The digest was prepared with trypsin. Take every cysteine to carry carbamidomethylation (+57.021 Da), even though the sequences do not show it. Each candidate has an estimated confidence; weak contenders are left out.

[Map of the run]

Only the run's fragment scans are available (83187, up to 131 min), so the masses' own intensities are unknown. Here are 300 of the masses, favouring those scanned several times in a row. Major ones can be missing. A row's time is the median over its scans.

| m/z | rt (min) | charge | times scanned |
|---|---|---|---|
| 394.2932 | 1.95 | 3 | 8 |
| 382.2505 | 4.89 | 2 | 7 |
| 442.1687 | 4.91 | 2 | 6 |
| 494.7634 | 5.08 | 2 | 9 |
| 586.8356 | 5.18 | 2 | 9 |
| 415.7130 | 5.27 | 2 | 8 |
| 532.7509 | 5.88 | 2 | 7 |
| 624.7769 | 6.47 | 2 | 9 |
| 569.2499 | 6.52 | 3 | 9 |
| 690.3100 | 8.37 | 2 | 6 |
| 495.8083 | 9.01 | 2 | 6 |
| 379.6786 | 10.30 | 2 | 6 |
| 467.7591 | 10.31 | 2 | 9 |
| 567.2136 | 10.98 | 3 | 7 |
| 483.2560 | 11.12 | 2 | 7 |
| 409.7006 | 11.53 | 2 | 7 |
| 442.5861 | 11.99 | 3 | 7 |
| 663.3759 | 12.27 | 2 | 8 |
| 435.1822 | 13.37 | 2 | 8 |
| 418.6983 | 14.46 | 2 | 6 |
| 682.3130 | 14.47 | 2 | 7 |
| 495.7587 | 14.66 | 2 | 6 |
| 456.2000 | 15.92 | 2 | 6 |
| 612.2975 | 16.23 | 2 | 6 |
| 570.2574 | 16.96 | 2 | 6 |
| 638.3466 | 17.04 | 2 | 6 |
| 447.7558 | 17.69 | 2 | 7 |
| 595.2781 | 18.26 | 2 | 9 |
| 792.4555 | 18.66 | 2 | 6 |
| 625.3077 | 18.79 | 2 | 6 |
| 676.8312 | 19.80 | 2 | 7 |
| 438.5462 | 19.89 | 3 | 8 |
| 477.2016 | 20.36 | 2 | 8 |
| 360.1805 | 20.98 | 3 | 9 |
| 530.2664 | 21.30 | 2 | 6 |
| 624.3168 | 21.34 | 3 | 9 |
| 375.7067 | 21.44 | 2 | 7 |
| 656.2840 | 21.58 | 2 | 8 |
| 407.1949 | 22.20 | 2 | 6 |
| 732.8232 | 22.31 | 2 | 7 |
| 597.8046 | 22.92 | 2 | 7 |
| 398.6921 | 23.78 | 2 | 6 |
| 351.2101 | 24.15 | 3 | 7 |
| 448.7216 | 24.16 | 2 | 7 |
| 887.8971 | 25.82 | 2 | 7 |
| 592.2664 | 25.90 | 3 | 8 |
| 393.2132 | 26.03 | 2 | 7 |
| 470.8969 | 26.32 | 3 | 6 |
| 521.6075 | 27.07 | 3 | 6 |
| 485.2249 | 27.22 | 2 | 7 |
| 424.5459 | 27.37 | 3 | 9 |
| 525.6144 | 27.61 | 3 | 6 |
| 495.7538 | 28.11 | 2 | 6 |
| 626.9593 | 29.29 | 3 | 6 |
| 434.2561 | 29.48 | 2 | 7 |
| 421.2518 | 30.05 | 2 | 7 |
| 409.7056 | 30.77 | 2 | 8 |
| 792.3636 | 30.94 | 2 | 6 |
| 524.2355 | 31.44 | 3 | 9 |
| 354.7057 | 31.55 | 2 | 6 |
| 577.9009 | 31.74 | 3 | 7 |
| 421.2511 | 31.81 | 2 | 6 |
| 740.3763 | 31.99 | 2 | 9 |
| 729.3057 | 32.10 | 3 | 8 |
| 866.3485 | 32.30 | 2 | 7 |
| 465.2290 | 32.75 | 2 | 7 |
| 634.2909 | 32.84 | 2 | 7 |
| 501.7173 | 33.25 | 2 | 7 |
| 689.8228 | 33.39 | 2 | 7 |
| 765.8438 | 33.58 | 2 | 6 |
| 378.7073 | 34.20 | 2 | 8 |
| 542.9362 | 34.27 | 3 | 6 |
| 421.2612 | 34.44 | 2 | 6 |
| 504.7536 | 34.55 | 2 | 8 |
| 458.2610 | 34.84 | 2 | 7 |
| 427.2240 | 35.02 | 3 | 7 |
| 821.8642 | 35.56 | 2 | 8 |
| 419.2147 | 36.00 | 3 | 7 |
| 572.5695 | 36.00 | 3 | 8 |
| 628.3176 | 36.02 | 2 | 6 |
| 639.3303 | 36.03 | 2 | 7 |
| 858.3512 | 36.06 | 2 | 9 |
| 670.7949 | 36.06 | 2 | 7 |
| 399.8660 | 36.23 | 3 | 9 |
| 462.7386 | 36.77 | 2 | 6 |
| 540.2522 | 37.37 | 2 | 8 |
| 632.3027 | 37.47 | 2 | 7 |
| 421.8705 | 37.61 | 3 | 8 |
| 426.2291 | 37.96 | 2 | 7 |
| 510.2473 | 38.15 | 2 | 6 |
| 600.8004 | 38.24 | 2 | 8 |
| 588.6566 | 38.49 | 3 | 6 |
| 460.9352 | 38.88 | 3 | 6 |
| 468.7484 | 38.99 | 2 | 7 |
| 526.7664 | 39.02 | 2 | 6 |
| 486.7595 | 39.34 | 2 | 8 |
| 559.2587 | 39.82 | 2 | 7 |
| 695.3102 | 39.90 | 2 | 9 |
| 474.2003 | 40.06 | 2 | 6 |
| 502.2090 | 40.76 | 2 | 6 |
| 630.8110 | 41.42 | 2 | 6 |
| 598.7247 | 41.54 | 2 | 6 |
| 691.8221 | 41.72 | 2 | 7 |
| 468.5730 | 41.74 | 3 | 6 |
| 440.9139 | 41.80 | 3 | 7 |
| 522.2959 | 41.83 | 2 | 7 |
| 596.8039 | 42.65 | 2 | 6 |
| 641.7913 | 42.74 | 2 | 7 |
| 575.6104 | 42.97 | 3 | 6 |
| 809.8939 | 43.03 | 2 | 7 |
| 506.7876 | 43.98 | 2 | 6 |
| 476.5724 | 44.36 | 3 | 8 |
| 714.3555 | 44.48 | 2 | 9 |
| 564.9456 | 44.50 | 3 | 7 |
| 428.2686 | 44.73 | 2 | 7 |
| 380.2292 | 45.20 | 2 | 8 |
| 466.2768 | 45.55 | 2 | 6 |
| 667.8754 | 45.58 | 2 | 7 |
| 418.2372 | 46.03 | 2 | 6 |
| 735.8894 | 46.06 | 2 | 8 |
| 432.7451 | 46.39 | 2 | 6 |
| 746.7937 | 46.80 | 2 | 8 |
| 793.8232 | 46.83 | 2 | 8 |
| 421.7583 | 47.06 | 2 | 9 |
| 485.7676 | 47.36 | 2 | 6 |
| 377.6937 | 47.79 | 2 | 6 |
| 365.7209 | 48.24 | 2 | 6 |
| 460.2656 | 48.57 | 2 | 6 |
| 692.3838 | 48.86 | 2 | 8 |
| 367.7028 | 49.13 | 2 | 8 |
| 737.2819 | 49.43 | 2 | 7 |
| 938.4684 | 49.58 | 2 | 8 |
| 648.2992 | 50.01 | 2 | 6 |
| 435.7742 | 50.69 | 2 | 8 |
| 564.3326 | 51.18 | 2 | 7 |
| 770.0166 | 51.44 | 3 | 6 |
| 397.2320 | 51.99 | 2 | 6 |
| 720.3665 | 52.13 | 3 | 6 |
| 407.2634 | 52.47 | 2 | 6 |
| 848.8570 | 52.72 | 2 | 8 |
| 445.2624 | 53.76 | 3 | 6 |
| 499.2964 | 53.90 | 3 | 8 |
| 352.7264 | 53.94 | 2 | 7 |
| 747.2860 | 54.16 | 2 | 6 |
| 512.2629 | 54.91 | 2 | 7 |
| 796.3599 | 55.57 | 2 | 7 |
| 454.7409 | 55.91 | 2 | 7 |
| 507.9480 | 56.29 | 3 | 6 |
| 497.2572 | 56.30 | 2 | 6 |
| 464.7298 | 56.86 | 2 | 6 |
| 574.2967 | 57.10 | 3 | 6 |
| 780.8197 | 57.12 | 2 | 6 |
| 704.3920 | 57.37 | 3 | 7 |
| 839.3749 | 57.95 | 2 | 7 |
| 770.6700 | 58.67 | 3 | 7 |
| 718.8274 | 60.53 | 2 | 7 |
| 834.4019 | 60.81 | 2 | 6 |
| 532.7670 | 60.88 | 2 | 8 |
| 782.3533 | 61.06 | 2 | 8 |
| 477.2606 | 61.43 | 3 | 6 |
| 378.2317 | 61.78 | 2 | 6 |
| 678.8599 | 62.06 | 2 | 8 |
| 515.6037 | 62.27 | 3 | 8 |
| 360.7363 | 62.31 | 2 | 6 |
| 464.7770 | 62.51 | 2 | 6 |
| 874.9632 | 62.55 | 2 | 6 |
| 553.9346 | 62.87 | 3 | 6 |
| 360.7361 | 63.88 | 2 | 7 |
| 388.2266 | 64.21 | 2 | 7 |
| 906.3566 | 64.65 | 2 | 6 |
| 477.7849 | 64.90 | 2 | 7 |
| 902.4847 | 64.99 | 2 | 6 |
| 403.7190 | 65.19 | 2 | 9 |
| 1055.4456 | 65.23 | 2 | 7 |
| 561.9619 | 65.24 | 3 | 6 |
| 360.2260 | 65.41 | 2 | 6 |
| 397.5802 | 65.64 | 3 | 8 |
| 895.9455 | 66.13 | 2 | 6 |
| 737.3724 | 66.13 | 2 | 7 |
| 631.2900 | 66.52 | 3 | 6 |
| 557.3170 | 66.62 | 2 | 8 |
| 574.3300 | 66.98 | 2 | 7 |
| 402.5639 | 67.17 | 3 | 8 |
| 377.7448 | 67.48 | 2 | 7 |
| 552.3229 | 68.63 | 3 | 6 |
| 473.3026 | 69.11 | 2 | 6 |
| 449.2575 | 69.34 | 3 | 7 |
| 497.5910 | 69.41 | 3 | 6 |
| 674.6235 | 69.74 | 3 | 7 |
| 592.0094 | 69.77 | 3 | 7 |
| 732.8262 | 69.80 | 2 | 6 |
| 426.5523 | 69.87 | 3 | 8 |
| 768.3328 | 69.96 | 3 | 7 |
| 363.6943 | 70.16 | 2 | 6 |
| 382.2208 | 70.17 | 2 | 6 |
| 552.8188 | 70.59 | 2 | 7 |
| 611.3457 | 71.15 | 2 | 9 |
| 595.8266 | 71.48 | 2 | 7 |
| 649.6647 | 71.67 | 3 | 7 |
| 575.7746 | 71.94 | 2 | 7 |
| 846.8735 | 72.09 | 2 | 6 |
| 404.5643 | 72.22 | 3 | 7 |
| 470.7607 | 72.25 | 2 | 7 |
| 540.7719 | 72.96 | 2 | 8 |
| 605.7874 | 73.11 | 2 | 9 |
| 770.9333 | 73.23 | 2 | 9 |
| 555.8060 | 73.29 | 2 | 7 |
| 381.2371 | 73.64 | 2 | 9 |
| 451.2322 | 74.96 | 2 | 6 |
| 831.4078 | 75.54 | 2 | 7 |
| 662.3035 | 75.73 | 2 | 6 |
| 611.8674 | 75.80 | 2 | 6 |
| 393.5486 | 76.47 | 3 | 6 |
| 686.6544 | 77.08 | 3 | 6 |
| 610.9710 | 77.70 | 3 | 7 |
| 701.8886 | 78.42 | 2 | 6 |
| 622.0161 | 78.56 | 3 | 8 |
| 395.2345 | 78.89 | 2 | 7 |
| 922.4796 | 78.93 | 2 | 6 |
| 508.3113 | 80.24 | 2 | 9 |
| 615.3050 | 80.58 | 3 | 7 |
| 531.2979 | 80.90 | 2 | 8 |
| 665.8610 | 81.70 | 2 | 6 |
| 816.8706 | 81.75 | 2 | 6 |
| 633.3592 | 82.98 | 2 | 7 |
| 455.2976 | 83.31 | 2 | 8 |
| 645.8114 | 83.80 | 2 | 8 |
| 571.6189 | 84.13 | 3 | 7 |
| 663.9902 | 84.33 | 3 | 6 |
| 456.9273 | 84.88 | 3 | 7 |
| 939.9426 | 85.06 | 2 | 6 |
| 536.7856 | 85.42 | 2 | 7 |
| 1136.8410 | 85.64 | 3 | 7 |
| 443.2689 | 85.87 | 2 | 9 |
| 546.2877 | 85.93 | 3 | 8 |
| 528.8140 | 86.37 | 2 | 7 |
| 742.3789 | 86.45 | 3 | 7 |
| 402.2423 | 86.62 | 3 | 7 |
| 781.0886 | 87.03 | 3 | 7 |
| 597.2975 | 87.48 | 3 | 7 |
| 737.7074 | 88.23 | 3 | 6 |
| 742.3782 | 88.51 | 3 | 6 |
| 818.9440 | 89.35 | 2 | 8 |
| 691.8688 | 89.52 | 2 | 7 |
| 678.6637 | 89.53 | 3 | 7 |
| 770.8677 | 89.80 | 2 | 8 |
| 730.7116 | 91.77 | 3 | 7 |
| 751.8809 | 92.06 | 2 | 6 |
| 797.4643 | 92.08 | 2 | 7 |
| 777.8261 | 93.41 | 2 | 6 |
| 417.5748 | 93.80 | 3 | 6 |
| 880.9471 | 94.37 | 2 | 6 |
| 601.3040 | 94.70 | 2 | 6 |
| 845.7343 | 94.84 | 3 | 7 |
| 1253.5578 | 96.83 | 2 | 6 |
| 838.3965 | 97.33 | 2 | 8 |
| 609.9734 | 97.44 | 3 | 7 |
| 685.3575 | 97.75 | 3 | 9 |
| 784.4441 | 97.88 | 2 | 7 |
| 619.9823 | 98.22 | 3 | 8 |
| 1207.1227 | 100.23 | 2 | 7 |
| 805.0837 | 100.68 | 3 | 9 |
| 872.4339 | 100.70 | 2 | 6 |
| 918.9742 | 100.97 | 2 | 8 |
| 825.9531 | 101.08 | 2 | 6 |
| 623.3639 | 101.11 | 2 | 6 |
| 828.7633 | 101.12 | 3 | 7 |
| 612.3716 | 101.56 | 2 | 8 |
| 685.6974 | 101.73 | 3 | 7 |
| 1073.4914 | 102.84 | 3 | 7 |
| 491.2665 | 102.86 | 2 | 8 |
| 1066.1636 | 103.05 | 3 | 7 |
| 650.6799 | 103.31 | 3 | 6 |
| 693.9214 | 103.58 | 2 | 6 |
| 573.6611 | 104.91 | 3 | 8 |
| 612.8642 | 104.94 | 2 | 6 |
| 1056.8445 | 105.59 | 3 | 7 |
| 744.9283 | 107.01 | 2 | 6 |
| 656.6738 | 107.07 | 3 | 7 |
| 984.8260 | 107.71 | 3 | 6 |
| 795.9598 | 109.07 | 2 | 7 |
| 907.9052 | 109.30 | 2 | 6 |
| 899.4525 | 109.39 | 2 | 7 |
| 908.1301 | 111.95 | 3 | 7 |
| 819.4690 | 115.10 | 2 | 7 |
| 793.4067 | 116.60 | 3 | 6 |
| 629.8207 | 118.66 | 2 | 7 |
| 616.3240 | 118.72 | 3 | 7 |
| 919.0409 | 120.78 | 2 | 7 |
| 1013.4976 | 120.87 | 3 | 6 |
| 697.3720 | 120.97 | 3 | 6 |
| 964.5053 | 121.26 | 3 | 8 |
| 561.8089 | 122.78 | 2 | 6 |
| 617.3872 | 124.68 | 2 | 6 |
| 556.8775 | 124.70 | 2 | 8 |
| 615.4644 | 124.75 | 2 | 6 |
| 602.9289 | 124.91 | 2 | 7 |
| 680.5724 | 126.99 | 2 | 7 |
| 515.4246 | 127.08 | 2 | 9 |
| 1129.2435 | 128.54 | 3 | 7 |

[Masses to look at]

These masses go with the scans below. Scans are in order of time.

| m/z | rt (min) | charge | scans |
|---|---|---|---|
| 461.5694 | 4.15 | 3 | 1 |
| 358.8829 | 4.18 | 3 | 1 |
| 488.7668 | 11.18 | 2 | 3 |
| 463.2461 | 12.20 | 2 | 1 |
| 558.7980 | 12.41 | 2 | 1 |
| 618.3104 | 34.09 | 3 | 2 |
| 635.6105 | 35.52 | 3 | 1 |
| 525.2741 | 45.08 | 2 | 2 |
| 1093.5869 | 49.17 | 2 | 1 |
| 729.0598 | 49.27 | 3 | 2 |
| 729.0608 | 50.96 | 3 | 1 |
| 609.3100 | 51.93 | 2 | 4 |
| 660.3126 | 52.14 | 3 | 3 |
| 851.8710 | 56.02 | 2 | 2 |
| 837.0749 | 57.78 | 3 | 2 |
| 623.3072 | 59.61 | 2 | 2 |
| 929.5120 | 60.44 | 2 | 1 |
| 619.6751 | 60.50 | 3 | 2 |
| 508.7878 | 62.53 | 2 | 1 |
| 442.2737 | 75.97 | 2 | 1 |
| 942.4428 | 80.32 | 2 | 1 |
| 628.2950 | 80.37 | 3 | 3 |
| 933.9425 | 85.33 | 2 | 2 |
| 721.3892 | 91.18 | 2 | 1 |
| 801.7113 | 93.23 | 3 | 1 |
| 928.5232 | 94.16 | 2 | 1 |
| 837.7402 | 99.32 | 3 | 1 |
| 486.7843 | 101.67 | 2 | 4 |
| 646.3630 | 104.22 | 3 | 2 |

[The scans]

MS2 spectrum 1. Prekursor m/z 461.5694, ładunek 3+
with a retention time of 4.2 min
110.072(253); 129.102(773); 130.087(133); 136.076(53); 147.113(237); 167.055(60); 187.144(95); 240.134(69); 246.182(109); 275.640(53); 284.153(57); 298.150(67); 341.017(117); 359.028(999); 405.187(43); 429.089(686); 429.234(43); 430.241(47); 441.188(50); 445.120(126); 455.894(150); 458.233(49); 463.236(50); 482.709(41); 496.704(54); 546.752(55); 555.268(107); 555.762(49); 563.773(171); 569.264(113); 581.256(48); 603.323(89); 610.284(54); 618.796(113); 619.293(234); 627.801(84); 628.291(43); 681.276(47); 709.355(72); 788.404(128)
Sequence: KQSGGHGQYGHVK
Certainty: secure
Ion assignments: 110.07 immonium H, 129.10 y1-18, 130.09 y1-17, 136.08 immonium Y, 147.11 y1, 240.13 b2-17, 246.18 y2, 298.15 b6^2+, 430.24 a5, 455.89 p-17^3+, 458.23 b5, 463.24 y8^2+, 563.77 y11^2+, 569.26 b11^2+, 603.32 y5, 610.28 b12-17^2+, 618.80 b12^2+, 619.29 y12-17^2+, 627.80 y12^2+, 788.40 y7

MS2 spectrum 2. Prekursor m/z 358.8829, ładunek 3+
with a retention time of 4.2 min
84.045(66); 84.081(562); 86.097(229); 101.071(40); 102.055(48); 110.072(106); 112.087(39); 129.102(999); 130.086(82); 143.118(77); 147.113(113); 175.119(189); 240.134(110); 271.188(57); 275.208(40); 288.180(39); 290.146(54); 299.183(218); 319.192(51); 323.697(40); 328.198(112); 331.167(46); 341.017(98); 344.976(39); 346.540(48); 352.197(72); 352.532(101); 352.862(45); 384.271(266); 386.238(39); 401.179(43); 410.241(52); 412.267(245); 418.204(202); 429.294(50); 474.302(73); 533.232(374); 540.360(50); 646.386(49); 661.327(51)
Sequence: EKGLATAQKK selected as M+1
Certainty: secure
Ion assignments: 84.05 immonium E-18, 84.08 immonium K-17, 86.10 immonium L/I, 101.07 immonium Q, 102.06 a1, 129.10 y1-18, 130.09 y1-17, 147.11 y1, 240.13 b2-18, 275.21 y2, 288.18 y5^2+, 323.70 y6^2+, 386.24 y3-17, 410.24 b4-18, 474.30 y4, 646.39 y6

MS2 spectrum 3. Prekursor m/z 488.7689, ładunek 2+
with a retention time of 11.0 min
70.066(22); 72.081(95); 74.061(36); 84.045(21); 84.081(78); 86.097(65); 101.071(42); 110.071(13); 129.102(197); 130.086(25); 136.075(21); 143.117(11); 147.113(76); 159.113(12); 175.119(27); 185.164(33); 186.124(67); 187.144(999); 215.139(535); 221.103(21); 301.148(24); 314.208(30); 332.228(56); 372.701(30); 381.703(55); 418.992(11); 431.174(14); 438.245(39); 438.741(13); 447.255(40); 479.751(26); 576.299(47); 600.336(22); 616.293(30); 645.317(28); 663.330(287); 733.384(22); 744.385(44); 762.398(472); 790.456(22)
Sequence: TLVSEDGKK
Certainty: secure
Ion assignments: 72.08 immonium V, 74.06 a1, 84.05 immonium E-18, 84.08 immonium K-17, 86.10 immonium L/I, 129.10 y1-18, 130.09 y1-17, 147.11 y1, 186.12 GK internal, 187.14 a2, 215.14 b2, 301.15 DGK internal, 314.21 b3, 332.23 y3, 372.70 y7-18^2+, 381.70 y7^2+, 431.17 VSED internal, 438.25 y8^2+, 447.26 y4, 576.30 y5, 663.33 y6, 744.39 y7-18, 762.40 y7

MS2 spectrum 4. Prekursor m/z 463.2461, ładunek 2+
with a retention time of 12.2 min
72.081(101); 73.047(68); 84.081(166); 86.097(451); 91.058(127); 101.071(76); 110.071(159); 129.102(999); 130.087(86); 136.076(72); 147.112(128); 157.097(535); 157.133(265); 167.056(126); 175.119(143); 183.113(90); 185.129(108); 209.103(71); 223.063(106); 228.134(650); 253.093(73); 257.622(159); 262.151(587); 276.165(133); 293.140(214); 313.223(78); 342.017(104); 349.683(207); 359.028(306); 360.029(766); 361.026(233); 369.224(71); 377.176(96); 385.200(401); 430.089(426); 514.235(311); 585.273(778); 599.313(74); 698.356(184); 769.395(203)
Sequence: GVAIAHDSR
Certainty: secure
Ion assignments: 72.08 immonium V, 86.10 immonium L/I, 110.07 immonium H, 129.10 a2, 157.10 b2, 157.13 AI-28 internal, 175.12 y1, 185.13 AI internal, 209.10 AH internal, 228.13 b3, 253.09 HD internal, 257.62 y4^2+, 262.15 y2, 293.14 y5^2+, 349.68 y6^2+, 377.18 y3, 385.20 y7^2+, 514.24 y4, 585.27 y5, 698.36 y6, 769.40 y7

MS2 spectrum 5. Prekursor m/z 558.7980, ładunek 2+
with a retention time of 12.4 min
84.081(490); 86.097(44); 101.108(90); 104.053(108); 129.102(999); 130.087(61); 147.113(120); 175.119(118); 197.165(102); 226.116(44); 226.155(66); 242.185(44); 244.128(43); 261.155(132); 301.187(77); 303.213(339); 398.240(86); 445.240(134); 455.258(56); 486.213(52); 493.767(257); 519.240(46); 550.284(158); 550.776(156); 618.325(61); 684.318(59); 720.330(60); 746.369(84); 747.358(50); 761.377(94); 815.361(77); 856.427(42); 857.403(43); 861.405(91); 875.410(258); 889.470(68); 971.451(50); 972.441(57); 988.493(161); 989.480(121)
Sequence: KIEVQEENK
Certainty: secure
Ion assignments: 84.08 immonium K-17, 86.10 immonium L/I, 101.11 a1, 129.10 y1-18, 130.09 y1-17, 147.11 y1, 242.19 b2, 244.13 y2-17, 261.16 y2, 519.24 y4, 550.28 p-17^2+, 746.37 y6, 857.40 y7-18, 875.41 y7, 988.49 y8
Probable second peptide in the scan: KQNEYGPPGK, charge 2, m/z 559.28; its peaks: 301.19 y3, 398.24 y4, 455.26 y5, 618.33 y6, 720.33 b6, 861.41 y8, 971.45 b9

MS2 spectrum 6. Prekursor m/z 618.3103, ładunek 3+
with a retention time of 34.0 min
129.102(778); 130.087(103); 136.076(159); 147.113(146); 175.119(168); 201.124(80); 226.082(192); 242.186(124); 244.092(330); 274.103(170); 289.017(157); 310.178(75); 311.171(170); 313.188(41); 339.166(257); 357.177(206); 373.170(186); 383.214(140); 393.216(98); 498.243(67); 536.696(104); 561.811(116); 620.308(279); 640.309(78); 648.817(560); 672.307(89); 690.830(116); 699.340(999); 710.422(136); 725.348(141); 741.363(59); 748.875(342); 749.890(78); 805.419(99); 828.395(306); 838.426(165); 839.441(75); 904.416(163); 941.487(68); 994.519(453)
Sequence: ENLVTGPSNISKDDAHR
Certainty: secure
Ion assignments: 175.12 y1, 201.12 VT internal, 226.08 b2-18, 244.09 b2, 339.17 b3-18, 357.18 b3, 383.21 y3, 498.24 y4, 620.31 y11^2+, 640.31 y12-17^2+, 648.82 y12^2+, 690.83 y13-17^2+, 699.34 y13^2+, 741.36 y6, 748.88 y14^2+, 805.42 y15^2+, 828.40 y7, 941.49 y8

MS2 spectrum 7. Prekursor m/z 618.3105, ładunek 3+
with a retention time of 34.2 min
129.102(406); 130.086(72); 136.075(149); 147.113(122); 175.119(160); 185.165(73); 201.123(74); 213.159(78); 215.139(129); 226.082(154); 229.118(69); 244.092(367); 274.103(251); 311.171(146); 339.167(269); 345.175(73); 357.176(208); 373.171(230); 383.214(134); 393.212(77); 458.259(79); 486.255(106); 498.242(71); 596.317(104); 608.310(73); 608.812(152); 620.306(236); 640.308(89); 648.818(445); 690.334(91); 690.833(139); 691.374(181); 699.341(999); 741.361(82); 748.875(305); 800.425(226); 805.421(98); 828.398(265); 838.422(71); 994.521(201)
The same precursor as scan 6 and at about the same time. Shared peaks include that scan's y4, y6, y7, y11^2+, y12^2+, y13^2+, y14^2+ and y15^2+.
Sequence: ENLVTGPSNISKDDAHR
Certainty: secure
Ion assignments: 175.12 y1, 185.17 LV-28 internal, 201.12 VT internal, 213.16 LV internal, 226.08 b2-18, 244.09 b2, 339.17 b3-18, 357.18 b3, 383.21 y3, 498.24 y4, 620.31 y11^2+, 640.31 y12-17^2+, 648.82 y12^2+, 690.33 y13-18^2+, 690.83 y13-17^2+, 699.34 y13^2+, 741.36 y6, 748.88 y14^2+, 805.42 y15^2+, 828.40 y7

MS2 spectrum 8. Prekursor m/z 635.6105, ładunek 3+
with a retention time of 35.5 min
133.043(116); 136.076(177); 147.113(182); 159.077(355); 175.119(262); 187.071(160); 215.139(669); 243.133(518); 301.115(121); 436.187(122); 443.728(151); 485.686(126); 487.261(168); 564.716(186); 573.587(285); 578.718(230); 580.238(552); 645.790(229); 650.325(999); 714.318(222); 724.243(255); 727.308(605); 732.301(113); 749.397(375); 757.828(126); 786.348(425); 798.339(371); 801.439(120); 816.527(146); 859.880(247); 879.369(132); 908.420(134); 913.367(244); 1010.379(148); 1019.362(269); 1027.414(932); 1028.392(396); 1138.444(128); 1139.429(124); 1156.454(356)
Sequence: DAFGSHSDSDHVYNTPR
Certainty: secure
Ion assignments: 136.08 immonium Y, 159.08 a2, 175.12 y1, 187.07 b2, 443.73 y7^2+, 487.26 y4, 573.59 y15^3+, 578.72 b11^2+, 645.79 y11^2+, 650.33 y5, 714.32 y12^2+, 749.40 y6, 757.83 y13^2+, 786.35 y14^2+, 859.88 y15^2+, 1019.36 b10

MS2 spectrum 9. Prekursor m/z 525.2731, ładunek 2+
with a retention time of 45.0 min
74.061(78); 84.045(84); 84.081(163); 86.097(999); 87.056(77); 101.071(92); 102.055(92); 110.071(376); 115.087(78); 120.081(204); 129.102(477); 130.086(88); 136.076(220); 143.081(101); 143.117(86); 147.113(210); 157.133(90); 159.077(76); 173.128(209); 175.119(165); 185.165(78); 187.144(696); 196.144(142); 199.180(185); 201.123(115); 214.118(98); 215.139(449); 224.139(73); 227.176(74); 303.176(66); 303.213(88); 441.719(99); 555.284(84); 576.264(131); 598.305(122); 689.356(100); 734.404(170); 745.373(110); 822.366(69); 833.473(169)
Sequence: AAAFLASDGAR
Certainty: secure
Ion assignments: 86.10 immonium L/I, 115.09 a2, 120.08 immonium F, 143.08 b2, 175.12 y1, 214.12 b3, 303.18 y3, 689.36 y7

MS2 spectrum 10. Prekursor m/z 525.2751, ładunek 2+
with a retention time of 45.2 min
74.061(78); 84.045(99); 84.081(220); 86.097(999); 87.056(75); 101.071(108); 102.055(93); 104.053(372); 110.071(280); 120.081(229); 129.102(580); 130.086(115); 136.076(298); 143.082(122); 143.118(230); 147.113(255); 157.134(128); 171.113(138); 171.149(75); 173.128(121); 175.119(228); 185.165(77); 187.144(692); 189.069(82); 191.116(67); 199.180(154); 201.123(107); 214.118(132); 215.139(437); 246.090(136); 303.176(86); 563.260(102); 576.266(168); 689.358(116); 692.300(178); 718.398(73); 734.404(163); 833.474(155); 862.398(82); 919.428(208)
Same precursor as scan 9 and at about the same time. The peaks in common include scan 9's b2, b3, y1, y3 and y7.
Sequence: AAAFLASDGAR
Certainty: secure
Ion assignments: 86.10 immonium L/I, 120.08 immonium F, 143.08 b2, 175.12 y1, 214.12 b3, 303.18 y3, 576.27 y6, 689.36 y7
Probable second peptide in the scan: MGGLEEMQR, charge 2, m/z 525.74; its peaks: 189.07 b2, 246.09 b3, 563.26 y4, 692.30 y5, 919.43 y8

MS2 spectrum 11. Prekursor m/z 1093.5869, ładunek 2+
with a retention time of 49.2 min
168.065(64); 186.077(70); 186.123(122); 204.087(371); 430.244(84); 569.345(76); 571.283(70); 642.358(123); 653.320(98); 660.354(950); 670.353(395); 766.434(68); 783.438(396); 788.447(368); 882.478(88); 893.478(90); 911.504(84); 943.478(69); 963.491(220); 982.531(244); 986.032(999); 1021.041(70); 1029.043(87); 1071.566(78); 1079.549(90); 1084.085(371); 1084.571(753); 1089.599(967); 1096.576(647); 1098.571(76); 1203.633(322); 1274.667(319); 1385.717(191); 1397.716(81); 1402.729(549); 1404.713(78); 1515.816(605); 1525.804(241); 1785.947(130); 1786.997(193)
Sequence: VDGKGNVIQANPGFKPSSEIK selected as M+1
Certainty: secure
Ion assignments: 186.12 GK internal, 430.24 PGFK internal, 571.28 b6, 642.36 a7, 653.32 b7-17, 660.35 y6, 670.35 b7, 783.44 b8, 788.45 y7, 893.48 y17^2+, 911.50 b9, 963.49 b19^2+, 982.53 b10, 986.03 y19^2+, 1071.57 y10-18, 1079.55 b11-17, 1084.09 p-18^2+, 1084.57 p-17^2+, 1089.60 y10, 1096.58 b11, 1203.63 y11, 1274.67 y12, 1385.72 y13-17, 1397.72 b14, 1402.73 y13, 1515.82 y14, 1525.80 b15, 1785.95 y17

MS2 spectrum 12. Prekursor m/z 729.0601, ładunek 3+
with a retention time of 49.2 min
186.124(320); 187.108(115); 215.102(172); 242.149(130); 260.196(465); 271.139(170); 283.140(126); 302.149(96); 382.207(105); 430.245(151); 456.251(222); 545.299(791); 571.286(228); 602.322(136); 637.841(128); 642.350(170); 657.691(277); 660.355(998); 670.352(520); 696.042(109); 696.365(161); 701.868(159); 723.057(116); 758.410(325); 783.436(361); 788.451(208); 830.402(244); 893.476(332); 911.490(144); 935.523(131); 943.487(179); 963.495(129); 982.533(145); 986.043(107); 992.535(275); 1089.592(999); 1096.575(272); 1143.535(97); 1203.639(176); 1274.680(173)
Sequence: VDGKGNVIQANPGFKPSSEIK
Certainty: secure
Ion assignments: 186.12 GK internal, 187.11 a2, 215.10 b2, 242.15 IQ internal, 260.20 y2, 271.14 GNV internal, 283.14 ANP internal, 302.15 PGF internal, 382.21 b4-18, 430.25 PGFK internal, 456.25 b9^2+, 545.30 y10^2+, 571.29 b6, 602.32 y11^2+, 637.84 y12^2+, 642.35 y6-18, 657.69 y19^3+, 660.36 y6, 670.35 b7, 701.87 y13^2+, 723.06 p-18^3+, 758.41 y14^2+, 783.44 b8, 788.45 y7, 893.48 y17^2+, 911.49 b9, 935.52 y8, 963.50 b19^2+, 982.53 b10, 986.04 y19^2+, 992.54 y9, 1089.59 y10, 1096.58 b11, 1203.64 y11, 1274.68 y12

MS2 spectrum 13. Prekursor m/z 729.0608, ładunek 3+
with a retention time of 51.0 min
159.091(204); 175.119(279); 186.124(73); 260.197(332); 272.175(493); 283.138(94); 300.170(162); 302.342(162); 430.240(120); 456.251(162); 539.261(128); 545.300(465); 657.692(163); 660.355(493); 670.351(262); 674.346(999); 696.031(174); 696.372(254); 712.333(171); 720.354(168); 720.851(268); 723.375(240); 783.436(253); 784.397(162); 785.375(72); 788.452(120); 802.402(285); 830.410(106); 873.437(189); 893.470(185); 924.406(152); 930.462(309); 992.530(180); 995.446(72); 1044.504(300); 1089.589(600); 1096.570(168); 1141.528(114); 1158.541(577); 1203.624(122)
The same precursor as scan 12, but 2 min later. Recurring here: that scan's y6, y7, y9, y10, y10^2+, y11, y17^2+ and y19^3+.
Sequence: VDGKGNVIQANPGFKPSSEIK
Certainty: secure
Ion assignments: 260.20 y2, 283.14 ANP internal, 456.25 b9^2+, 545.30 y10^2+, 657.69 y19^3+, 660.36 y6, 670.35 b7, 696.03 y20^3+, 723.38 p-17^3+, 783.44 b8, 788.45 y7, 893.47 y17^2+, 992.53 y9, 1089.59 y10, 1096.57 b11, 1203.62 y11

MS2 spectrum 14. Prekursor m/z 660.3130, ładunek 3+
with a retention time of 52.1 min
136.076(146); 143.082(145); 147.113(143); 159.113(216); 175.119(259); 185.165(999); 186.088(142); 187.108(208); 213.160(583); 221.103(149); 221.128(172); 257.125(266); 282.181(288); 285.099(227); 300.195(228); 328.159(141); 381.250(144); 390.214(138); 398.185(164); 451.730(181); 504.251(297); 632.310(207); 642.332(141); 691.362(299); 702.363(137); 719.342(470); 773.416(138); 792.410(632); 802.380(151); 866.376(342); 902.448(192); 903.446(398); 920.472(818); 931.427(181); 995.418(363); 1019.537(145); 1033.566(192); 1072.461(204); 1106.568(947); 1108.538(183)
Sequence: AANAGGVATSALEM[+15.9949]SQNSQR
Certainty: secure
Ion assignments: 143.08 b2, 175.12 y1, 186.09 AGG internal, 257.13 b3, 328.16 b4, 504.25 y4, 632.31 y5, 719.34 y6, 802.38 y7-64, 866.38 y7, 931.43 y8-64, 995.42 y8

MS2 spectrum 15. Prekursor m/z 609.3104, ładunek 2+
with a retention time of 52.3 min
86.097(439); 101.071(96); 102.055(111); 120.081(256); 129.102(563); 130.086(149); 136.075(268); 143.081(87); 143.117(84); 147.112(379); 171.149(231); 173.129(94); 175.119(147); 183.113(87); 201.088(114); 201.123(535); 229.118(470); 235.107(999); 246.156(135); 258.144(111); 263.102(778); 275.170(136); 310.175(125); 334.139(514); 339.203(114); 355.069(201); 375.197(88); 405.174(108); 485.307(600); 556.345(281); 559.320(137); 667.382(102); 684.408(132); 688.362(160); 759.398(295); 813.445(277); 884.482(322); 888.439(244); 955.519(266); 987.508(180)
Sequence: DFAAEQAPIQK
Certainty: secure
Ion assignments: 86.10 immonium L/I, 101.07 immonium Q, 102.06 immonium E, 120.08 immonium F, 129.10 y1-18, 130.09 y1-17, 143.08 AA internal, 147.11 y1, 201.09 AE internal, 235.11 a2, 258.14 y2-17, 263.10 b2, 275.17 y2, 334.14 b3, 339.20 PIQ internal, 405.17 b4, 485.31 y4, 556.35 y5, 667.38 y6-17, 684.41 y6, 813.45 y7, 884.48 y8, 955.52 y9

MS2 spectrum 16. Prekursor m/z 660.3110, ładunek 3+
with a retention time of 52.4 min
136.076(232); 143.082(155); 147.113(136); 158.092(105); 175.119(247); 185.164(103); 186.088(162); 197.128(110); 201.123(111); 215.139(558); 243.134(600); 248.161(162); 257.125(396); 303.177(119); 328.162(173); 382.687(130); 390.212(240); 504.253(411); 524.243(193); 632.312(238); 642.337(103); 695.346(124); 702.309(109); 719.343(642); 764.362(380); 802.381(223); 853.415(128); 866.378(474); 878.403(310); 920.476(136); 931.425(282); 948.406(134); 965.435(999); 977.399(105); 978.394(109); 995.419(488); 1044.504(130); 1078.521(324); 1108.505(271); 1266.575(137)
The same precursor as scan 14 and at about the same time. The peaks in common include scan 14's b3, b4, y1, y4, y5, y6, y7 and y8.
Sequence: AANAGGVATSALEM[+15.9949]SQNSQR
Certainty: secure
Ion assignments: 143.08 b2, 158.09 y1-17, 175.12 y1, 186.09 AN internal, 215.14 LE-28 internal, 243.13 LE internal, 257.13 b3, 303.18 y2, 328.16 b4, 390.21 y3, 504.25 y4, 524.24 b7-17, 632.31 y5, 695.35 b9-18, 719.34 y6, 802.38 y7-64, 853.42 b11-18, 866.38 y7, 931.43 y8-64, 978.39 y8-17, 995.42 y8, 1044.50 y9-64, 1108.51 y9, 1266.58 y11

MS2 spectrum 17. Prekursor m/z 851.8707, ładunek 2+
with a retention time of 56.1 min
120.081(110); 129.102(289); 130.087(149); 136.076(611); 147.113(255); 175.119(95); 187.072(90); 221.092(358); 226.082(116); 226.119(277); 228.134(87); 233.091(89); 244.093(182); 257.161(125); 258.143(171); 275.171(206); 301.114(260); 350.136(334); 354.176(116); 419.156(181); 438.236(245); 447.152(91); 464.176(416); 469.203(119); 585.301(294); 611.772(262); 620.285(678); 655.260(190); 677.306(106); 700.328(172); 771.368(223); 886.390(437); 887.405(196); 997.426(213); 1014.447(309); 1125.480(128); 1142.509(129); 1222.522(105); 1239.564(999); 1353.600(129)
Sequence: YGENPQQDADFYQK
Certainty: secure
Ion assignments: 120.08 immonium F, 129.10 y1-18, 130.09 y1-17, 136.08 immonium Y, 147.11 y1, 187.07 GE internal, 221.09 b2, 226.08 EN-18 internal, 226.12 PQ internal, 244.09 EN internal, 257.16 y2-18, 258.14 y2-17, 275.17 y2, 301.11 GEN internal, 350.14 b3, 354.18 PQQ internal, 438.24 y3, 447.15 b4-17, 464.18 b4, 469.20 ENPQ internal, 585.30 y4, 611.77 y10-17^2+, 620.29 y10^2+, 677.31 y11^2+, 700.33 y5, 771.37 y6, 886.39 y7, 997.43 y8-17, 1014.45 y8, 1125.48 y9-17, 1142.51 y9, 1222.52 y10-17, 1239.56 y10, 1353.60 y11

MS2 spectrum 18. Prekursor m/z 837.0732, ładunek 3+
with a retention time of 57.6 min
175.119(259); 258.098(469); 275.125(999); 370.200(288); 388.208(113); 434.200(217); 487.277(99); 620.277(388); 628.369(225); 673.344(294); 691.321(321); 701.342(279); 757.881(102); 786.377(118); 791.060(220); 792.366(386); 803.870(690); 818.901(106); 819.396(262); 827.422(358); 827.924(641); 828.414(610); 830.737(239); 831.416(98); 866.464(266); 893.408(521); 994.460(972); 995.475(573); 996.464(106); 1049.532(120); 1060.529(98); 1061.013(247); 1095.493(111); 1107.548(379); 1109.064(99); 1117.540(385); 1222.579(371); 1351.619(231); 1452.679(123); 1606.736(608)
Sequence: HHLVADKTPGTEDITTTAWSGDR selected as M+1
Certainty: secure
Ion assignments: 175.12 y1, 275.13 b2, 370.20 b3-18, 388.21 b3, 434.20 y4, 487.28 b4, 620.28 y5, 673.34 b6, 691.32 y6, 701.34 b13^2+, 757.88 b14^2+, 791.06 y22^3+, 792.37 y7, 803.87 y15^2+, 830.74 p-18^3+, 893.41 y8, 994.46 y9, 1061.01 y20^2+, 1107.55 y10, 1117.54 y21^2+, 1222.58 y11, 1351.62 y12, 1452.68 y13, 1606.74 y15

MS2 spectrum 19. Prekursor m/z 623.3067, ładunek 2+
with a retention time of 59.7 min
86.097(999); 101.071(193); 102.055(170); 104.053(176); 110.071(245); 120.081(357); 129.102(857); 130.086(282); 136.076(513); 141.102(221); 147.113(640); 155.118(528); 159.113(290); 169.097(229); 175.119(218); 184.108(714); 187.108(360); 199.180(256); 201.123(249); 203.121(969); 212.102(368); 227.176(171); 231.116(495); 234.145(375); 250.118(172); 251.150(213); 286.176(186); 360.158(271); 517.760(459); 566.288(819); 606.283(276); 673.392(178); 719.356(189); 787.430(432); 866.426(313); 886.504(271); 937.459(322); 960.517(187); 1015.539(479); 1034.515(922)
Sequence: NPPAFDQLESK
Certainty: secure
Ion assignments: 86.10 immonium L/I, 101.07 immonium Q, 102.06 immonium E, 120.08 immonium F, 129.10 y1-18, 130.09 y1-17, 141.10 PA-28 internal, 147.11 y1, 169.10 PA internal, 184.11 a2, 212.10 b2, 234.15 y2, 517.76 y9^2+, 566.29 y10^2+, 719.36 y6, 866.43 y7, 937.46 y8, 1034.52 y9

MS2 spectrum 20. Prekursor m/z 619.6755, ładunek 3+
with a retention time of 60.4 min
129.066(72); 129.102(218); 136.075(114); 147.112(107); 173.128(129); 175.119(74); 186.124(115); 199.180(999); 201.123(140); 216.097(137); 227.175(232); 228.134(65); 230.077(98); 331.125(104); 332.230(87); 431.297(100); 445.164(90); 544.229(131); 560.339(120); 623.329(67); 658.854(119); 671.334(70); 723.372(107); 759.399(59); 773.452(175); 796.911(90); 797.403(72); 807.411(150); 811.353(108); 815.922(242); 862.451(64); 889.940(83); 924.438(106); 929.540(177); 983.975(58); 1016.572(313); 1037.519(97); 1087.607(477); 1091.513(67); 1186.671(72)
Sequence: LINTDNVASGVNVEVGKK
Certainty: secure
Ion assignments: 129.10 y1-18, 147.11 y1, 186.12 GK internal, 199.18 a2, 216.10 NT internal, 227.18 b2, 228.13 IN internal, 230.08 DN internal, 331.13 NTD internal, 332.23 y3, 431.30 y4, 445.16 NTDN internal, 560.34 y5, 671.33 b6, 773.45 y7, 807.41 y16-17^2+, 815.92 y16^2+, 929.54 y9, 1016.57 y10, 1087.61 y11, 1186.67 y12

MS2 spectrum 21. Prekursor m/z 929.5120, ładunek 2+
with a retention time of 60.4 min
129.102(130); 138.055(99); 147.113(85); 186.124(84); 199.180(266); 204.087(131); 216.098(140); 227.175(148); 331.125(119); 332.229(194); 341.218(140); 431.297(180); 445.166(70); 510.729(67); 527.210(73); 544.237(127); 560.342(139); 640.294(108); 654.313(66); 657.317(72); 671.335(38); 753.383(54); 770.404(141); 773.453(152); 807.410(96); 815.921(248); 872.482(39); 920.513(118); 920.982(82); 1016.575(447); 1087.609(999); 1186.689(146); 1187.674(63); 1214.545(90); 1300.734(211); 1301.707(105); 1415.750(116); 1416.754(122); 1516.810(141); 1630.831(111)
Sequence: LINTDNVASGVNVEVGKK selected as M+1
Certainty: secure
Ion assignments: 129.10 y1-18, 147.11 y1, 186.12 GK internal, 199.18 a2, 216.10 NT internal, 227.18 b2, 331.13 NTD internal, 332.23 y3, 341.22 b3, 431.30 y4, 445.17 NTDN internal, 560.34 y5, 654.31 b6-17, 671.34 b6, 753.38 b7-17, 770.40 b7, 773.45 y7, 807.41 y16-17^2+, 815.92 y16^2+, 1016.58 y10, 1087.61 y11, 1186.69 y12, 1300.73 y13, 1415.75 y14, 1416.75 y14 iso1, 1516.81 y15, 1630.83 y16

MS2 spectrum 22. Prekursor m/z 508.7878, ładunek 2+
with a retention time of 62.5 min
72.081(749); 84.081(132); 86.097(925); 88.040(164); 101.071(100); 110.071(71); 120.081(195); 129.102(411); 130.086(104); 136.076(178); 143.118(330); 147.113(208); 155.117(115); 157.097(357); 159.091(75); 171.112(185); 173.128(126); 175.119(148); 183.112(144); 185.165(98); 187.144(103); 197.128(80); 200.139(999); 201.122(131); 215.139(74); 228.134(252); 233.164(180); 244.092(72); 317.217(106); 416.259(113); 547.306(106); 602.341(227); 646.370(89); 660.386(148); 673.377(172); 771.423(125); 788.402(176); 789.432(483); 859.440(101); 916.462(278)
Sequence: NIELTEGLK
Certainty: probable
Ion assignments: 84.08 immonium K-17, 86.10 immonium L/I, 129.10 y1-18, 130.09 y1-17, 147.11 y1, 200.14 a2, 228.13 b2, 317.22 y3, 547.31 y5, 660.39 y6, 771.42 y7-18, 789.43 y7
Probable second peptide in the scan: VGADAWQLR, charge 2, m/z 508.27; its peaks: 157.10 b2, 175.12 y1, 416.26 y3, 602.34 y4, 673.38 y5, 788.40 y6, 859.44 y7, 916.46 y8

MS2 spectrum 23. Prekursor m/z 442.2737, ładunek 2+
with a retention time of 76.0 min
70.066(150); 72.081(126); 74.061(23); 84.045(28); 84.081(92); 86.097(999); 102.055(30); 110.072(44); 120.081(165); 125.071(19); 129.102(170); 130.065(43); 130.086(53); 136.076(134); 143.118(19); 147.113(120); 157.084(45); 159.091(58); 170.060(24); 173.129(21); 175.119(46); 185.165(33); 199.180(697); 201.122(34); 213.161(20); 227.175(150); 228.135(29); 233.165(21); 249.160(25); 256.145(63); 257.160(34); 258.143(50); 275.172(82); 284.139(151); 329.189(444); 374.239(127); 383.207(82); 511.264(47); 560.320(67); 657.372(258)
Sequence: LIPWVQK
Certainty: probable
Ion assignments: 70.07 immonium P, 72.08 immonium V, 84.05 immonium Q-17, 84.08 immonium K-17, 86.10 immonium L/I, 129.10 y1-18, 130.09 y1-17, 147.11 y1, 159.09 immonium W, 199.18 a2, 227.18 b2, 228.14 VQ internal, 256.15 PW-28 internal, 257.16 y2-18, 258.14 y2-17, 275.17 y2, 284.14 PW internal, 329.19 y5^2+, 374.24 y3, 383.21 PWV internal, 511.26 PWVQ internal, 560.32 y4, 657.37 y5

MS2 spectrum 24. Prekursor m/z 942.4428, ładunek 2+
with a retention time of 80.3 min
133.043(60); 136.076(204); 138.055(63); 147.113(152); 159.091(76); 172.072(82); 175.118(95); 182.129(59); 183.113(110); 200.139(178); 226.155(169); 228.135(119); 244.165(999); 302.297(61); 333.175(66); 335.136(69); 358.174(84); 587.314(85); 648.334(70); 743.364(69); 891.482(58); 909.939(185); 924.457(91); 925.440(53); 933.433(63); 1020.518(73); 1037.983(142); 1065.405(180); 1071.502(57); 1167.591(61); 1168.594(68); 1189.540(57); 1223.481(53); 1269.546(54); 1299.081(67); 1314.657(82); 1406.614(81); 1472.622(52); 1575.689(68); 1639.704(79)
Sequence: GNYSM[+15.9949]FFEKYEQVPK selected as M+1
Certainty: secure
Ion assignments: 136.08 immonium Y, 147.11 y1, 172.07 b2, 200.14 QV-28 internal, 226.16 y2-18, 228.14 QV internal, 244.17 y2, 335.14 b3, 891.48 y7, 909.94 p-64^2+, 933.43 p-17^2+, 1020.52 y8, 1167.59 y9, 1168.59 y9 iso1, 1314.66 y10, 1639.70 b13

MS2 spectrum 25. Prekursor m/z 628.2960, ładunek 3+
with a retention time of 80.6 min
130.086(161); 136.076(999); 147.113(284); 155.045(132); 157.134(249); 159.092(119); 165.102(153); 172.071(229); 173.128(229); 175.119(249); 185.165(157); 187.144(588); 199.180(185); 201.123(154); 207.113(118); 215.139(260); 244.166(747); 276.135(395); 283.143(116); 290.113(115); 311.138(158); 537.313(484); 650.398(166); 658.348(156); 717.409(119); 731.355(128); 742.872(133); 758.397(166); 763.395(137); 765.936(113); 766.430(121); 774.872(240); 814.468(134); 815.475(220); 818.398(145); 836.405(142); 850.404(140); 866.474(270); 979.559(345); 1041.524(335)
Sequence: GNYSM[+15.9949]FFEKYEQVPK
Certainty: probable
Ion assignments: 130.09 y1-17, 136.08 immonium Y, 147.11 y1, 155.05 b2-17, 172.07 b2, 244.17 y2, 731.36 y11^2+, 742.87 y12-64^2+, 763.40 y6, 774.87 y12^2+

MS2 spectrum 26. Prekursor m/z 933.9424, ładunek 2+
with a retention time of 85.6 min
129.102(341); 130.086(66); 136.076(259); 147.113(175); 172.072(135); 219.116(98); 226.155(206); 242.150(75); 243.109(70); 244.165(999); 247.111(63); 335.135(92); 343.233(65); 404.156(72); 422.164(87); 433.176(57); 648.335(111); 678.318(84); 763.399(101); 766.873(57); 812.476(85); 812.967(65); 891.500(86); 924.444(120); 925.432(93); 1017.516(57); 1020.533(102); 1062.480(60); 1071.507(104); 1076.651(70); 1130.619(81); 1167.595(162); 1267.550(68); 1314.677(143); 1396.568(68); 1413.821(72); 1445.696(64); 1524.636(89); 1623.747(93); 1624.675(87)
Relative to scan 25, the neutral mass is about 16.00 Da lighter. Shared peaks include scan 25's b2, y1, y2 and y6. Moved by the same mass, divided by the ion's charge: that scan's y12^2+ to 766.87.
Sequence: GNYSMFFEKYEQVPK
Certainty: secure
Ion assignments: 129.10 y1-18, 130.09 y1-17, 136.08 immonium Y, 147.11 y1, 172.07 b2, 226.16 y2-18, 244.17 y2, 335.14 b3, 343.23 y3, 404.16 b4-18, 422.16 b4, 763.40 y6, 766.87 y12^2+, 891.50 y7, 925.43 p-17^2+, 1020.53 y8, 1167.60 y9, 1267.55 b10, 1314.68 y10, 1396.57 b11, 1445.70 y11, 1524.64 b12

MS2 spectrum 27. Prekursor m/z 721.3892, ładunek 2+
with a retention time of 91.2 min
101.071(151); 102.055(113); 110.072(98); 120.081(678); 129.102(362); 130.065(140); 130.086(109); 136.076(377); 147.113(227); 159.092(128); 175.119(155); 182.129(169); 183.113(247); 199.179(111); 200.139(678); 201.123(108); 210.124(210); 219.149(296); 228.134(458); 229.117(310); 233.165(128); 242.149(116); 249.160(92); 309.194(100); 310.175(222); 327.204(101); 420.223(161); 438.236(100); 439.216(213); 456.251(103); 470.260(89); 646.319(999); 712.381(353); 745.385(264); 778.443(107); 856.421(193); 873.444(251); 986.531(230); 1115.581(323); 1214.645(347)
Sequence: QVVEIQVPESWK
Certainty: secure
Ion assignments: 101.07 a1, 102.06 immonium E, 129.10 y1-18, 130.09 y1-17, 147.11 y1, 159.09 immonium W, 200.14 a2, 201.12 VE-28 internal, 210.12 b2-18, 228.13 b2, 229.12 VE internal, 242.15 IQ internal, 309.19 b3-18, 310.18 b3-17, 327.20 b3, 420.22 y3, 438.24 b4-18, 439.22 b4-17, 456.25 b4, 470.26 VEIQ internal, 646.32 y5, 712.38 p-18^2+, 745.39 y6, 778.44 b7-18, 856.42 y7-17, 873.44 y7, 986.53 y8, 1115.58 y9, 1214.65 y10

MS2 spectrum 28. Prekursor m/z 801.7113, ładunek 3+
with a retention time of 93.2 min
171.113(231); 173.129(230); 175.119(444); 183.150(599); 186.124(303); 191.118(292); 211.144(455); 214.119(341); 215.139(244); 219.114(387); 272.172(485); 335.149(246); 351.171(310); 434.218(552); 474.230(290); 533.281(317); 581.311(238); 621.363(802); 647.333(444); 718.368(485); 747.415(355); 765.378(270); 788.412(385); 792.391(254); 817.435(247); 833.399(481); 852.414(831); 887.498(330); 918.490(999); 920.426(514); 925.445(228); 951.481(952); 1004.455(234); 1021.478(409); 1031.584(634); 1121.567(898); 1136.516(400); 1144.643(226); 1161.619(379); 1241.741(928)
Sequence: unassigned

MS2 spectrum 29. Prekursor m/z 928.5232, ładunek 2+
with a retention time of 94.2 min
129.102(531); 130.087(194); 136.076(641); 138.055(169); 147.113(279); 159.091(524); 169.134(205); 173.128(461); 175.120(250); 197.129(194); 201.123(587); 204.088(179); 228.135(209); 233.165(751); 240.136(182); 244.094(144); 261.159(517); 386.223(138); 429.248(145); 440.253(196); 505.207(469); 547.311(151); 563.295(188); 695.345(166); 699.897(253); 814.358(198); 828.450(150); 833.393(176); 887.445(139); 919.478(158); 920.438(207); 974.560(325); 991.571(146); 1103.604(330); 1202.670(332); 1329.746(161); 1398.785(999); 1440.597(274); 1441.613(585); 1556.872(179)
Sequence: TVVGTPVVEGATVVGTIEK
Certainty: probable
Ion assignments: 129.10 y1-18, 130.09 y1-17, 147.11 y1, 173.13 a2, 201.12 b2, 440.25 b5-18, 547.31 y5, 699.90 y14^2+, 828.45 y17^2+, 974.56 y10, 1103.60 y11, 1202.67 y12, 1398.79 y14, 1556.87 y16

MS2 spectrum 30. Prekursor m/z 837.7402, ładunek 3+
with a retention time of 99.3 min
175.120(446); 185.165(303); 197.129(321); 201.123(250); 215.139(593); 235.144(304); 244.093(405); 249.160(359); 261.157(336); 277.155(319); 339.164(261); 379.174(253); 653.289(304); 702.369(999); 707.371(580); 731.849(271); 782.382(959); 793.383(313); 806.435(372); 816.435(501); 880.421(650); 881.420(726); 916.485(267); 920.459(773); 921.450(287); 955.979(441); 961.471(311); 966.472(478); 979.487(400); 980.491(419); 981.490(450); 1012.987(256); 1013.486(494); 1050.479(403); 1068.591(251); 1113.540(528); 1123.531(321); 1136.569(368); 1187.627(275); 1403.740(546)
Sequence: ELNENAYICPGLGDAGDRIFGTK selected as M+1
Certainty: probable
Ion assignments: 215.14 a2, 244.09 GDA internal, 339.16 b3-18, 653.29 b6-18, 702.37 y14^2+, 782.38 y15^2+, 920.46 y17^2+, 955.98 y18^2+, 1012.99 y19^2+, 1013.49 y19^2+ iso1, 1123.53 b21-17^2+, 1136.57 y11, 1403.74 y14

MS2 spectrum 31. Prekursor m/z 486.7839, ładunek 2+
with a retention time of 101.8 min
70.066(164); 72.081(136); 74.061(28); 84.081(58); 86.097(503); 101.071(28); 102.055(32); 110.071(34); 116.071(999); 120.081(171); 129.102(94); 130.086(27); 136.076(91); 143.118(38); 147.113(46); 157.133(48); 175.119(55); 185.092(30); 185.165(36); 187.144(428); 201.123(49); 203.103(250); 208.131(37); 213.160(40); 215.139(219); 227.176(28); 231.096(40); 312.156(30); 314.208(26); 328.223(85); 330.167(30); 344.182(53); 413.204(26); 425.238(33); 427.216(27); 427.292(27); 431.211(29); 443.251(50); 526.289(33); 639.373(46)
Sequence: TIIVTELSP
Certainty: secure
Ion assignments: 70.07 immonium P, 72.08 immonium V, 74.06 a1, 86.10 immonium L/I, 102.06 immonium E, 116.07 y1, 185.09 y2-18, 185.17 IV-28 internal, 187.14 a2, 201.12 VT internal, 203.10 y2, 213.16 IV internal, 215.14 b2, 227.18 II internal, 231.10 TE internal, 312.16 VTE-18 internal, 314.21 IVT internal, 328.22 b3, 330.17 VTE internal, 344.18 TEL internal, 427.22 y4-18, 427.29 b4, 431.21 TELS internal, 443.25 IVTE internal, 639.37 b6-18

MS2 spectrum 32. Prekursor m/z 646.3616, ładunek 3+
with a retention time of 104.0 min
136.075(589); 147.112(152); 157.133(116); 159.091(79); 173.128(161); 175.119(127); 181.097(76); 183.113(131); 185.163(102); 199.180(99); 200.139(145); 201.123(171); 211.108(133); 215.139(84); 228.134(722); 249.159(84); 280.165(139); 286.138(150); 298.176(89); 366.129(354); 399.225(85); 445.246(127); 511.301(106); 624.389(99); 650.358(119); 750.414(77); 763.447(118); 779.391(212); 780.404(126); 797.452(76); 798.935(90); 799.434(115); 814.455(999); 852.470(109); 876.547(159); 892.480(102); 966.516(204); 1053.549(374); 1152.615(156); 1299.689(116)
Sequence: LNLPTVFVSGGPMLAGHVK
Certainty: secure
Ion assignments: 147.11 y1, 200.14 a2, 211.11 b2-17, 228.13 b2, 280.17 PTV-18 internal, 298.18 PTV internal, 445.25 PTVF internal, 511.30 y5, 624.39 y6, 650.36 y13^2+, 750.41 y15^2+, 798.94 y16^2+, 799.43 y16^2+ iso1, 852.47 y8, 892.48 y9-17, 966.52 y10, 1053.55 y11, 1152.62 y12, 1299.69 y13

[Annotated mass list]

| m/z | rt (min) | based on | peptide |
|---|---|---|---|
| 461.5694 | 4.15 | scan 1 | KQSGGHGQYGHVK |
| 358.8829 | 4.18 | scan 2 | EKGLATAQKK selected as M+1 |
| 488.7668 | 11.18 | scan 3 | TLVSEDGKK |
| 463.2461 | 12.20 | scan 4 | GVAIAHDSR |
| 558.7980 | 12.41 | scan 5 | KIEVQEENK |
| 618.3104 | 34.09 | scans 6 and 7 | ENLVTGPSNISKDDAHR |
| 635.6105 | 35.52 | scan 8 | DAFGSHSDSDHVYNTPR |
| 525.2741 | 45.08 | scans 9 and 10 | AAAFLASDGAR |
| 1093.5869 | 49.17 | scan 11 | VDGKGNVIQANPGFKPSSEIK selected as M+1 |
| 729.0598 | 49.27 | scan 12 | VDGKGNVIQANPGFKPSSEIK |
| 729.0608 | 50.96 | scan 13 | VDGKGNVIQANPGFKPSSEIK |
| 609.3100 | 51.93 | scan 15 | DFAAEQAPIQK |
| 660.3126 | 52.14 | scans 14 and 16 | AANAGGVATSALEM[+15.9949]SQNSQR |
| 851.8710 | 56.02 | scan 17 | YGENPQQDADFYQK |
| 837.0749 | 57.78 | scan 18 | HHLVADKTPGTEDITTTAWSGDR selected as M+1 |
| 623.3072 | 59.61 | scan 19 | NPPAFDQLESK |
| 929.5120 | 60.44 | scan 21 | LINTDNVASGVNVEVGKK selected as M+1 |
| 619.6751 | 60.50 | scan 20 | LINTDNVASGVNVEVGKK |
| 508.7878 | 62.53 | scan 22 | NIELTEGLK |
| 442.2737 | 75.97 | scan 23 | LIPWVQK |
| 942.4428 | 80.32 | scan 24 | GNYSM[+15.9949]FFEKYEQVPK selected as M+1 |
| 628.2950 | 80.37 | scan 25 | GNYSM[+15.9949]FFEKYEQVPK |
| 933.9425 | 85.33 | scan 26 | GNYSMFFEKYEQVPK |
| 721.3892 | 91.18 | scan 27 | QVVEIQVPESWK |
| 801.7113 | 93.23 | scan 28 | unlabelled |
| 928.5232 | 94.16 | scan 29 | TVVGTPVVEGATVVGTIEK |
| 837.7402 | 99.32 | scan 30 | ELNENAYICPGLGDAGDRIFGTK selected as M+1 |
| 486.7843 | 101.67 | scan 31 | TIIVTELSP |
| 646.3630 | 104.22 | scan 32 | LNLPTVFVSGGPMLAGHVK |